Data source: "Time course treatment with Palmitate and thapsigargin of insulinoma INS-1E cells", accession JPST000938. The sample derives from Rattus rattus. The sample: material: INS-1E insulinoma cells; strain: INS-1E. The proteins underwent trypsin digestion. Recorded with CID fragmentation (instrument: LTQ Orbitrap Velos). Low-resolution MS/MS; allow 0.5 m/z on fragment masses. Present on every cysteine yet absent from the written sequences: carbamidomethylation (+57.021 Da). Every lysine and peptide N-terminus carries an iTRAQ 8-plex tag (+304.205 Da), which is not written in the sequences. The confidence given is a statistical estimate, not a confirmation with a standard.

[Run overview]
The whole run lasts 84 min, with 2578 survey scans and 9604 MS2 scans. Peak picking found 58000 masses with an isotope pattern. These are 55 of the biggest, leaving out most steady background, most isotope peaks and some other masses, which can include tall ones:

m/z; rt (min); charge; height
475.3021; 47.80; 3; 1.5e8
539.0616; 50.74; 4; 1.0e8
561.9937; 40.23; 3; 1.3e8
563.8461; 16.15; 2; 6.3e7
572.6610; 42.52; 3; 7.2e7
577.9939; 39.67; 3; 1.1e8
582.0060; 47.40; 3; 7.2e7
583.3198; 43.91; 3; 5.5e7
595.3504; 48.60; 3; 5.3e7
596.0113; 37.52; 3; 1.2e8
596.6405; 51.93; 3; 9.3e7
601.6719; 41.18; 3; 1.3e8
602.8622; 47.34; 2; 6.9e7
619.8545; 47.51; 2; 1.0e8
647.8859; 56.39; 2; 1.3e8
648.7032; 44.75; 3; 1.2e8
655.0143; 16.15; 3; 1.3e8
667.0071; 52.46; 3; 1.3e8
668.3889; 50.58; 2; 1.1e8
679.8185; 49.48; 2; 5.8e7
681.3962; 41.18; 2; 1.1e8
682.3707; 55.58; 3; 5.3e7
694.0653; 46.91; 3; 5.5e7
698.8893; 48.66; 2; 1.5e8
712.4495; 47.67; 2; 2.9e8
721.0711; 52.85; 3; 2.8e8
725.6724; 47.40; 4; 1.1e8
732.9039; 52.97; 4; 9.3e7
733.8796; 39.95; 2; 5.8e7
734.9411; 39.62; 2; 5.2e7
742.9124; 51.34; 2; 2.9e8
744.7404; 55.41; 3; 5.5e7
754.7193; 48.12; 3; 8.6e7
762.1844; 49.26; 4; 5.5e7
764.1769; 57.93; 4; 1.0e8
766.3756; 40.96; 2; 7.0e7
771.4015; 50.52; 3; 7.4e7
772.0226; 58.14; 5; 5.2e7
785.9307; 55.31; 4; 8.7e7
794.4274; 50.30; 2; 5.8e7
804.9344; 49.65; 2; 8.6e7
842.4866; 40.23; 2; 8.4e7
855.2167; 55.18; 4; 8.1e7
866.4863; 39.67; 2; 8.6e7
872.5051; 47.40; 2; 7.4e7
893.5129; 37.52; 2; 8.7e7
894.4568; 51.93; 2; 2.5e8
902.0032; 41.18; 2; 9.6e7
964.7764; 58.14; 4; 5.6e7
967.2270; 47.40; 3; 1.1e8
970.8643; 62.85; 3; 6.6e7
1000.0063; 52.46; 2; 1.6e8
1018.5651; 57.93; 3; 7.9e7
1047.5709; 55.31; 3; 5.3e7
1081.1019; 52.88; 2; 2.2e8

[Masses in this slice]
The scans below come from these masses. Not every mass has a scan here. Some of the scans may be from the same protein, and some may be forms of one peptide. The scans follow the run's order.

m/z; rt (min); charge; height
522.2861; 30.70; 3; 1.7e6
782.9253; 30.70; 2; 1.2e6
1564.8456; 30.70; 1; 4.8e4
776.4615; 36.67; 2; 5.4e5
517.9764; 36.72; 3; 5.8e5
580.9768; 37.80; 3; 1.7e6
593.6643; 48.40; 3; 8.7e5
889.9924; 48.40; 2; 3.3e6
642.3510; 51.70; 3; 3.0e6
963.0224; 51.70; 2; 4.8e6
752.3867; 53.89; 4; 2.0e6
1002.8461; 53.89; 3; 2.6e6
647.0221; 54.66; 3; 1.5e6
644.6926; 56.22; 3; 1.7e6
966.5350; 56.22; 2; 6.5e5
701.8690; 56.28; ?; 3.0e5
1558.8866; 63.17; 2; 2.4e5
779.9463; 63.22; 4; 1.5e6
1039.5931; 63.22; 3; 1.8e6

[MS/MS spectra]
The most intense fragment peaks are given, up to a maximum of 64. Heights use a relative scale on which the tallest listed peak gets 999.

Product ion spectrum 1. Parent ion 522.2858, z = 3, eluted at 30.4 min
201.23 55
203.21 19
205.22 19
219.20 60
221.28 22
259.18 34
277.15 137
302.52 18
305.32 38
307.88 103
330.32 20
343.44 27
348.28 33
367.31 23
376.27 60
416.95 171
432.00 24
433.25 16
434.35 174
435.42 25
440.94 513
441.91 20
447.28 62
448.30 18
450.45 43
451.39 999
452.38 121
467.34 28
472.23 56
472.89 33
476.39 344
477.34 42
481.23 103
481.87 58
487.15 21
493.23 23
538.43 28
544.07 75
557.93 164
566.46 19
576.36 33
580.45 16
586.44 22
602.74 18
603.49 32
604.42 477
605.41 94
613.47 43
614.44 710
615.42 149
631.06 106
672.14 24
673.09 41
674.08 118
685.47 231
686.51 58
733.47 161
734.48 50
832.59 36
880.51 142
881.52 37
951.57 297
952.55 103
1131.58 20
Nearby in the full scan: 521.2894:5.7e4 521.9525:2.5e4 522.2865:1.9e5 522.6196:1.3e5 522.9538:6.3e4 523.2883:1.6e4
Likeliest peptide: EAVEM[Oxidation]AYK
Conf.: 99%
From: Ubiquitin carboxyl-terminal hydrolase 47 (Usp47, F1MAA1, Rattus norvegicus)
Annotation: y1 +K 451.39 | y2 +Y 614.44 | y2 2+ 307.88 | y3 +A 685.47 | y3 2+ 343.44 | y4 +M[Oxidation] 832.59 | y4 2+ 416.95 | y5 2+ +E 481.23 | y7 +AV 1131.58 | b1 +E 434.35 | b3 +AV 604.42 | b4 +E 733.47 | b4 2+ 367.31 | b5 +M[Oxidation] 880.51 | b5 2+ 440.94 | b6 +A 951.57 | b6 2+ 476.39 | b3-H2O 586.44 | b6-H2O 2+ 467.34 | a3 576.36 | b1 isotope 435.42 | y1 isotope 452.38 | b3 isotope 605.41 | y2 isotope 615.42 | y3 isotope 686.51 | b4 isotope 734.48 | b5 isotope 881.52 | b6 isotope 952.55

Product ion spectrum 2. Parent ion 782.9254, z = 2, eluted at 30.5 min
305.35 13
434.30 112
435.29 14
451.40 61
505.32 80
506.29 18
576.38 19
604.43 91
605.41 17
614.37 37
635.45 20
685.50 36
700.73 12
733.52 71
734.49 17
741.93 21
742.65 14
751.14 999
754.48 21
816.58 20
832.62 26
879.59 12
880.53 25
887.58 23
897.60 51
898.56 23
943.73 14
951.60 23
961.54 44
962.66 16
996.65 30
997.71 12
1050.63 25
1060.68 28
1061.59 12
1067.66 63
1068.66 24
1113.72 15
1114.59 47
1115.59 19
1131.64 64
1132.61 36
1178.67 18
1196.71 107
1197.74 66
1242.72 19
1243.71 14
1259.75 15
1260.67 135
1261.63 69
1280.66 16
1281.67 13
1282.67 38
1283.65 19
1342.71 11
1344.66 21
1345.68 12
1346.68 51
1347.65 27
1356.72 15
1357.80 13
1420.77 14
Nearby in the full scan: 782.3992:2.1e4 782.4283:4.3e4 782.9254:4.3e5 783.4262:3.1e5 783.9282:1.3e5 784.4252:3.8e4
Same neutral mass as scan 1, in a different charge state and at about the same time. The peaks in common include scan 1's b4, b5, b6, y1, y2, y3, y4 and y7.
Likeliest peptide: EAVEM[Oxidation]AYK
Conf.: 99%
From: Ubiquitin carboxyl-terminal hydrolase 47 (Usp47, F1MAA1, Rattus norvegicus)
Annotation: y1 +K 451.40 | y2 +Y 614.37 | y3 +A 685.50 | y4 +M[Oxidation] 832.62 | y5 +E 961.54 | y6 +V 1060.68 | y7 +A 1131.64 | b1 +E 434.30 | b2 +A 505.32 | b3 +V 604.43 | b4 +E 733.52 | b5 +M[Oxidation] 880.53 | b6 +A 951.60 | b7 +Y 1114.59 | b1 isotope 435.29 | b2 isotope 506.29 | b3 isotope 605.41 | b4 isotope 734.49 | y5 isotope 962.66 | y6 isotope 1061.59 | b7 isotope 1115.59 | y7 isotope 1132.61

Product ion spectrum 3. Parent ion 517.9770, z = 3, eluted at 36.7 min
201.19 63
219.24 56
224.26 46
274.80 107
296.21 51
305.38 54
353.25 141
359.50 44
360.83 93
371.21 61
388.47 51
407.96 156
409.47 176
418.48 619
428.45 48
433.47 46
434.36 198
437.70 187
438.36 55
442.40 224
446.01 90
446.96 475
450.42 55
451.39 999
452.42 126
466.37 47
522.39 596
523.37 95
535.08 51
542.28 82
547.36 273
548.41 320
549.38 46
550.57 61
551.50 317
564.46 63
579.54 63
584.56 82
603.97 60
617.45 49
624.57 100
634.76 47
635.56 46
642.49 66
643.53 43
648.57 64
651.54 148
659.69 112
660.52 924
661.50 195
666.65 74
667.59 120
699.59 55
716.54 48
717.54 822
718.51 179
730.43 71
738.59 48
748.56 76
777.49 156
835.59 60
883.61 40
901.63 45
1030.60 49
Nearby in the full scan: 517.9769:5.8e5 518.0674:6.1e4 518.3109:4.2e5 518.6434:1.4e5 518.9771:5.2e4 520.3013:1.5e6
Likeliest peptide: ELLGPSEAK
Conf.: 99%
From: Kinesin-like protein KIF22 (Kif22, Q5I0E8, Rattus norvegicus)
Annotation: y1 +K 451.39 | y2 +A 522.39 | y3 +E 651.54 | y4 +S 738.59 | y5 +P 835.59 | y5 2+ 418.48 | y6 2+ +G 446.96 | b1 +E 434.36 | b2 +L 547.36 | b3 +L 660.52 | b4 +G 717.54 | b4 2+ 359.50 | b5 2+ +P 407.96 | b6 +S 901.63 | b7 +E 1030.60 | b8 2+ +A 551.50 | y1-H2O 433.47 | y4-H2O 2+ 360.83 | y5-H2O 2+ 409.47 | b3-H2O 642.49 | b6-H2O 883.61 | b6-H2O 2+ 442.40 | y1 isotope 452.42 | y2 isotope 523.37 | b3 isotope 661.50 | b4 isotope 718.51

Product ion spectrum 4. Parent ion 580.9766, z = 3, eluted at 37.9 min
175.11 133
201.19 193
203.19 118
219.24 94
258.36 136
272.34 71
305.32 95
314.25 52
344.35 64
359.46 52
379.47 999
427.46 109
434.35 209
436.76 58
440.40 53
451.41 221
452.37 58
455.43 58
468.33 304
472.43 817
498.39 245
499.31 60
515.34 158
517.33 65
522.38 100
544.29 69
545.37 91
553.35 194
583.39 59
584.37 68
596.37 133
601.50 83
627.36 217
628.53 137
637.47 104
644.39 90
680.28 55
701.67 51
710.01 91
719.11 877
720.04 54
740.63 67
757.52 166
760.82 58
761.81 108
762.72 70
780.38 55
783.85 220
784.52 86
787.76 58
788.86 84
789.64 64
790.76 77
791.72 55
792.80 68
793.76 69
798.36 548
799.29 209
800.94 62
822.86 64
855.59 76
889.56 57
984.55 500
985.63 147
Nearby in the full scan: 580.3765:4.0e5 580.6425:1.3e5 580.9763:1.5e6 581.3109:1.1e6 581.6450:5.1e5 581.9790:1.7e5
Likeliest peptide: YQSDADLEALRR
Conf.: 99%
From: Protein phosphatase 1, regulatory subunit 13B (Ppp1r13b, A0ABK0LM46, Rattus norvegicus)
Annotation: y1 +R 175.11 | y4 +ALR 515.34 | y4 2+ 258.36 | y5 +E 644.39 | y6 +L 757.52 | y6 2+ 379.47 | y7 2+ +D 436.76 | y8 2+ +A 472.43 | y11 2+ +QSD 637.47 | b1 +Y 468.33 | b2 +Q 596.37 | b4 +SD 798.36 | b6 +AD 984.55 | b11 2+ 783.85 | y2-NH3 314.25 | y4-NH3 498.39 | y5-NH3 627.36 | b4-H2O 780.38 | a1 440.40 | y4-NH3 isotope 499.31 | b4 isotope 799.29 | b6 isotope 985.63

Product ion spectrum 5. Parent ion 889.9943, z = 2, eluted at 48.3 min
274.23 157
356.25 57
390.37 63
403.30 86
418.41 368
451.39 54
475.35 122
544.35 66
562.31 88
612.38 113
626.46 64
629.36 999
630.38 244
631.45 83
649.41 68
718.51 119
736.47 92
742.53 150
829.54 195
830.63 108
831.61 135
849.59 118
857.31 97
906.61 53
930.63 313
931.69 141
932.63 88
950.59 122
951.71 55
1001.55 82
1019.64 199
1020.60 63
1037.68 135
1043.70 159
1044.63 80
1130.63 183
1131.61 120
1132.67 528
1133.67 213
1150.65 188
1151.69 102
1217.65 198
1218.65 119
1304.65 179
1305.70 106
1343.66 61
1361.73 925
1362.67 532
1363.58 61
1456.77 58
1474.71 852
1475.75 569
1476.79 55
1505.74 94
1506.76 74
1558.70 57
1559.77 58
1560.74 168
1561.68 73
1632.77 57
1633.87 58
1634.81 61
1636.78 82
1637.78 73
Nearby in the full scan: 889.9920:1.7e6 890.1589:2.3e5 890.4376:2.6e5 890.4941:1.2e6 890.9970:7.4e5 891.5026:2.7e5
Likeliest peptide: LGSSSLTSIPEEVR
Conf.: 99%
From: SCY1-like protein 2 (Scyl2, A0A0G2JVC2, Rattus norvegicus)
Annotation: y2 +VR 274.23 | y3 +E 403.30 | y5 +PE 629.36 | y6 +I 742.53 | y7 +S 829.54 | y8 +T 930.63 | y9 +L 1043.70 | y10 +S 1130.63 | y11 +S 1217.65 | y12 +S 1304.65 | y13 +G 1361.73 | b1 +L 418.41 | b2 +G 475.35 | b3 +S 562.31 | b4 +S 649.41 | b5 +S 736.47 | b6 +L 849.59 | b7 +T 950.59 | b8 +S 1037.68 | b9 +I 1150.65 | b12 +PEE 1505.74 | y5-NH3 612.38 | y13-H2O 1343.66 | b3-H2O 544.35 | b5-H2O 718.51 | b6-H2O 831.61 | b8-H2O 1019.64 | b9-H2O 1132.67 | a1 390.37 | y5 isotope 630.38 | y7 isotope 830.63 | y8 isotope 931.69 | b7 isotope 951.71 | b8-H2O isotope 1020.60 | y9 isotope 1044.63 | y10 isotope 1131.61 | b9-H2O isotope 1133.67 | b9 isotope 1151.69 | y11 isotope 1218.65 | y12 isotope 1305.70 | y13 isotope 1362.67 | b12 isotope 1506.76

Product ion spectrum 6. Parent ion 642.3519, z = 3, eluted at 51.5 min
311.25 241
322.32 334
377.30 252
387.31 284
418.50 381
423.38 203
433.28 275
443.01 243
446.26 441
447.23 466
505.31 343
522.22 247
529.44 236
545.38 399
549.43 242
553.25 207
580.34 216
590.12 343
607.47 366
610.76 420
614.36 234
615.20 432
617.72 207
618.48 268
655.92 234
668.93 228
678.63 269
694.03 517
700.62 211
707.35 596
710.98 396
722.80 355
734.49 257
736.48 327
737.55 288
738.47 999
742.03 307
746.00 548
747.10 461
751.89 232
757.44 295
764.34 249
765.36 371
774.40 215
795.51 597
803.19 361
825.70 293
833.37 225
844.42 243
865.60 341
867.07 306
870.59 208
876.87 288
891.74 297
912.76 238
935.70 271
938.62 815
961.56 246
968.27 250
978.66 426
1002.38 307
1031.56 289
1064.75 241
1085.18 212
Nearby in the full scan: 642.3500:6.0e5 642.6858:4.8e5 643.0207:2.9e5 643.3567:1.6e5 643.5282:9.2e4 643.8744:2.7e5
Likeliest peptide: SILSSLSGEELQTTR
Conf.: 90%
From: Family with sequence similarity 114, member A2 (Fam114a2, A0ABK0LAK6, Rattus norvegicus)
Annotation: y3 +TTR 377.30 | y11 2+ 610.76 | b9 2+ 590.12 | b13 2+ 825.70 | b5-H2O 774.40 | b8-H2O 1031.56 | b14-H2O 2+ 867.07 | y4 or b2 505.31 | b3 or y5 618.48 | y13 2+ or b11 2+ 710.98

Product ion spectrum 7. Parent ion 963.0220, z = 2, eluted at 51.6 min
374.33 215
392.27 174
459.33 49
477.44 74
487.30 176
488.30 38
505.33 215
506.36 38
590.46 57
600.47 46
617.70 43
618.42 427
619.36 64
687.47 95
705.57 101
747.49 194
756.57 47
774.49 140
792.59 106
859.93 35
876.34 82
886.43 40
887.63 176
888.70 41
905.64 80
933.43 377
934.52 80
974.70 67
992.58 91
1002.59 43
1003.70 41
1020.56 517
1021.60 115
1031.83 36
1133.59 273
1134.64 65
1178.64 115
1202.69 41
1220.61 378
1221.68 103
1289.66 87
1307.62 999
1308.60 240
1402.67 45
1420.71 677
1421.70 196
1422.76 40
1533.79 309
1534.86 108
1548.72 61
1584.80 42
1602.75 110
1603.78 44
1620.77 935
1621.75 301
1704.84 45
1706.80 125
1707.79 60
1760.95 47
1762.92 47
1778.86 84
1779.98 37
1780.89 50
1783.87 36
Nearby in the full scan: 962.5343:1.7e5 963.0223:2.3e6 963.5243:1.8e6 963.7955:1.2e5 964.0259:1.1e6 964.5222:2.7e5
Likeliest peptide: SILSSLSGEELQTTR
Conf.: 99%
From: Family with sequence similarity 114, member A2 (Fam114a2, A0ABK0LAK6, Rattus norvegicus)
Annotation: y6 747.49 | y7 +E 876.34 | y8 +G 933.43 | y9 +S 1020.56 | y10 +L 1133.59 | y11 +S 1220.61 | y12 +S 1307.62 | y13 +L 1420.71 | y14 +I 1533.79 | b1 +S 392.27 | b4 +ILS 705.57 | b5 +S 792.59 | b6 +L 905.64 | b7 +S 992.58 | b9 +GE 1178.64 | b12 +ELQ 1548.72 | y9-H2O 1002.59 | y11-H2O 1202.69 | y13-H2O 1402.67 | b4-H2O 687.47 | b5-H2O 774.49 | b6-H2O 887.63 | b7-H2O 974.70 | a2 477.44 | a3 590.46 | b2-H2O or y4-H2O 487.30 | b2 or y4 505.33 | b3 or y5 618.42 | b10-H2O or y12-H2O 1289.66 | b6-H2O isotope 888.70 | y8 isotope 934.52 | y9 isotope 1021.60 | y10 isotope 1134.64 | y11 isotope 1221.68 | y12 isotope 1308.60 | y13 isotope 1421.70 | y14 isotope 1534.86

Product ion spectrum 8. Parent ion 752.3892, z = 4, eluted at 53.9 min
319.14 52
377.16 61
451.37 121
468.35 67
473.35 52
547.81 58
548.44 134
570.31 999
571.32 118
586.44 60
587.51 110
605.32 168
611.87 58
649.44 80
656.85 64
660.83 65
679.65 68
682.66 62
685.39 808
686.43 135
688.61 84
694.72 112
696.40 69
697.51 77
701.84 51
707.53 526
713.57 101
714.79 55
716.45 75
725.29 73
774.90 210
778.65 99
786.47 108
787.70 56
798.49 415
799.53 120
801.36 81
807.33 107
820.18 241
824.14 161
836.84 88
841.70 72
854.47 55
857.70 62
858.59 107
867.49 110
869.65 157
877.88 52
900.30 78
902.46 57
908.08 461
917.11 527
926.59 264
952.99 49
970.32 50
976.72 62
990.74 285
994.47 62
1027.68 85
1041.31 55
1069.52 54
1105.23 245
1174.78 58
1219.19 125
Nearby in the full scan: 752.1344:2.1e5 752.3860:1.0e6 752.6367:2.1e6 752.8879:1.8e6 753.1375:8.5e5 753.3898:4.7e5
Likeliest peptide: YPAPEHLQEYNSVFTGALDPGLQR
Conf.: 90%
From: WASH complex subunit 1 (Washc1, B2RYF7, Rattus norvegicus)
Annotation: y4 473.35 | y5 +P 570.31 | y6 +D 685.39 | y7 +L 798.49 | y8 +A 869.65 | y9 +G 926.59 | y10 +T 1027.68 | y11 +F 1174.78 | b1 +Y 468.35 | b11 2+ 824.14 | b12 2+ +S 867.49 | b13 2+ +V 917.11 | b14 2+ +F 990.74 | b15 2+ +T 1041.31 | b16 2+ +G 1069.52 | b17 2+ +A 1105.23 | b19 2+ +LD 1219.19 | b12-H2O 2+ 858.59 | b13-H2O 2+ 908.08 | y5 isotope 571.32 | y6 isotope 686.43 | y7 isotope 799.53

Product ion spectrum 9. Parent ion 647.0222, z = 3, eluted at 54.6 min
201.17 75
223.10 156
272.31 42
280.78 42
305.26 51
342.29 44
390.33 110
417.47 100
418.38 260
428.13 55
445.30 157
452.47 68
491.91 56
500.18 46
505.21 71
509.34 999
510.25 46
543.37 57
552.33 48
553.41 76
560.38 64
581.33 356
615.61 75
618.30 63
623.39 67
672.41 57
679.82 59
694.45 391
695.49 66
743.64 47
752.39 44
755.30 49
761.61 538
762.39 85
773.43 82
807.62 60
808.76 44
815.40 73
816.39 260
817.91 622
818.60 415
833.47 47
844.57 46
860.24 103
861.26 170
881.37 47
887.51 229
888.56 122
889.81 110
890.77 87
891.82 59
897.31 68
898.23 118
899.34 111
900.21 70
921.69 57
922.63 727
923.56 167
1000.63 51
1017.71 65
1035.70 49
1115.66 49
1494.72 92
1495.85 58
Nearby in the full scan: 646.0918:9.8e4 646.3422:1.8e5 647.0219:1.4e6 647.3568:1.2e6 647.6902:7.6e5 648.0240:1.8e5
Likeliest peptide: LYLIDLAGSEDNRR
Conf.: 99%
From: Kinesin-like protein KIF22 (Kif22, Q5I0E8, Rattus norvegicus)
Annotation: y3 +NRR 445.30 | y3 2+ 223.10 | y4 +D 560.38 | y4 2+ 280.78 | y7 +GSE 833.47 | y7 2+ 417.47 | y9 2+ +LA 509.34 | y11 2+ +ID 623.39 | y12 2+ +L 679.82 | y13 2+ +Y 761.61 | b1 +L 418.38 | b2 +Y 581.33 | b3 +L 694.45 | b4 +I 807.62 | b5 +D 922.63 | b6 +L 1035.70 | b11 1494.72 | y4-NH3 543.37 | y5-NH3 672.41 | y7-H2O 815.40 | y7-NH3 816.39 | y8-NH3 887.51 | y13-H2O 2+ 752.39 | a1 390.33 | a2 553.41 | b3 isotope 695.49 | y8-NH3 isotope 888.56 | b5 isotope 923.56 | b11 isotope 1495.85

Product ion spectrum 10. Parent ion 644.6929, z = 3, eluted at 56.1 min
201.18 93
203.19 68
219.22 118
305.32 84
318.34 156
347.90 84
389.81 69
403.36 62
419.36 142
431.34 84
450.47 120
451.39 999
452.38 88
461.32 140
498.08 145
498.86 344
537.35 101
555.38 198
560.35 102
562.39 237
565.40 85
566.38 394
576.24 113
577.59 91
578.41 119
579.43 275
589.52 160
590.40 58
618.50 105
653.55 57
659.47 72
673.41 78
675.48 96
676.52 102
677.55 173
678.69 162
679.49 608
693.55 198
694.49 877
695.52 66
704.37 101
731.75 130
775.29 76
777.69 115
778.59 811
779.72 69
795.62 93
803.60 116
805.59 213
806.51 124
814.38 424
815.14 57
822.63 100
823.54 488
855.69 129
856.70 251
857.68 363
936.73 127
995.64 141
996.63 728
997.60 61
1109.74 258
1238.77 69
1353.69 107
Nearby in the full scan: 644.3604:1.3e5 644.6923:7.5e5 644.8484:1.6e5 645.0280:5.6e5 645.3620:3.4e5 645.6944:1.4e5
Likeliest peptide: NFIVW[Dioxidation]LEDQK
Conf.: 90%
From: RNA transcription, translation and transport factor protein (Rtraf, Q6QI16, Rattus norvegicus)
Annotation: y1 +K 451.39 | y2 +Q 579.43 | y3 +D 694.49 | y3 2+ 347.90 | y4 +E 823.54 | y5 +L 936.73 | b1 +N 419.36 | b2 +F 566.38 | b3 +I 679.49 | b4 +V 778.59 | b4 2+ 389.81 | b5 +W[Dioxidation] 996.63 | b5 2+ 498.86 | b6 +L 1109.74 | b6 2+ 555.38 | b7 +E 1238.77 | b8 +D 1353.69 | y2-NH3 562.39 | y3-H2O 676.52 | y4-H2O 805.59 | y7-H2O 2+ 618.50 | b8 2+ or y3-NH3 677.55 | y1 isotope 452.38 | y3 isotope 695.52 | b4 isotope 779.72 | b5 isotope 997.60

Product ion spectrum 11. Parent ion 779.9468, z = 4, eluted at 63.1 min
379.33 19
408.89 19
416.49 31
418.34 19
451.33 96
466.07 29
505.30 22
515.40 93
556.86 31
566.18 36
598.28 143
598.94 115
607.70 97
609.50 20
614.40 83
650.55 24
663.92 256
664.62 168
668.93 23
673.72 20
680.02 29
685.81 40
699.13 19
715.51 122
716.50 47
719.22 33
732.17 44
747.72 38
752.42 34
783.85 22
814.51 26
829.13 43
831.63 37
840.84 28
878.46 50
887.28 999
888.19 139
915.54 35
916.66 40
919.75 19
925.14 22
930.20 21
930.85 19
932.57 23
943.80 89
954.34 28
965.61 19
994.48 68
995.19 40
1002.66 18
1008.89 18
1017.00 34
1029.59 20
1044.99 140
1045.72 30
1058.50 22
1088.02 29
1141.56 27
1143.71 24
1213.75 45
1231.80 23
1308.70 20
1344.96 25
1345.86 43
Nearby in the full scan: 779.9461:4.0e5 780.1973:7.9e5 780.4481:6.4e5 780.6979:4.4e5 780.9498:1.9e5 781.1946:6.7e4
Likeliest peptide: LQVGEVVTTIPTIGFNVETVTYK
Conf.: 99%
From: ADP-ribosylation factor-like protein 1 (Arl1, P61212, Rattus norvegicus)
Annotation: y1 +K 451.33 | y2 +Y 614.40 | y3 +T 715.51 | y5 +TV 915.54 | y13 2+ 887.28 | y14 2+ +I 943.80 | y16 2+ +TT 1044.99 | b1 +L 418.34 | b5 831.63 | b7 +VV 1029.59 | b7 2+ 515.40 | b9 +TT 1231.80 | b10 +I 1344.96 | b9-H2O 1213.75 | y3 isotope 716.50

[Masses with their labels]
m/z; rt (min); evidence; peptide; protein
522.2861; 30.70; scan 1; EAVEM[Oxidation]AYK; Usp47
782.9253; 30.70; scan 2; EAVEM[Oxidation]AYK; Usp47
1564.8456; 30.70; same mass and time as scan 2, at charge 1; EAVEM[Oxidation]AYK; Usp47
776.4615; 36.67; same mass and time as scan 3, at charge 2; ELLGPSEAK; Kif22
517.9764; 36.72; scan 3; ELLGPSEAK; Kif22
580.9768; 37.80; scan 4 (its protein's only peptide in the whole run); YQSDADLEALRR; Ppp1r13b (rests on one peptide)
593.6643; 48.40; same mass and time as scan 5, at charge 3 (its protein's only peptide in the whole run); LGSSSLTSIPEEVR; Scyl2 (rests on one peptide)
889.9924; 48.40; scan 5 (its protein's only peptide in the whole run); LGSSSLTSIPEEVR; Scyl2 (rests on one peptide)
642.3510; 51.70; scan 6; SILSSLSGEELQTTR; Fam114a2
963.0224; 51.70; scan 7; SILSSLSGEELQTTR; Fam114a2
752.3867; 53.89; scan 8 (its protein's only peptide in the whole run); YPAPEHLQEYNSVFTGALDPGLQR; Washc1 (rests on one peptide)
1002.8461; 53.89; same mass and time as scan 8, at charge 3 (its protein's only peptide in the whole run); YPAPEHLQEYNSVFTGALDPGLQR; Washc1 (rests on one peptide)
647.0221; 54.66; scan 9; LYLIDLAGSEDNRR; Kif22
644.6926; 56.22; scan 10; NFIVW[Dioxidation]LEDQK; Rtraf
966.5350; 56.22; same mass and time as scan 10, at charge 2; NFIVW[Dioxidation]LEDQK; Rtraf
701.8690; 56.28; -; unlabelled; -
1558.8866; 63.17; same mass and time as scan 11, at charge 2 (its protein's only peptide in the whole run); LQVGEVVTTIPTIGFNVETVTYK; Arl1 (rests on one peptide)
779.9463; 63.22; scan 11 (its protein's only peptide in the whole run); LQVGEVVTTIPTIGFNVETVTYK; Arl1 (rests on one peptide)
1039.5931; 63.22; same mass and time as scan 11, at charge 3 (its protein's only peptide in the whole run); LQVGEVVTTIPTIGFNVETVTYK; Arl1 (rests on one peptide)

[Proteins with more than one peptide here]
- Scans 3 and 9: 2 peptides of Kinesin-like protein KIF22 (Kif22, Q5I0E8, Rattus norvegicus). These scans cover residues 262-275 and 384-392 of its 657 residues.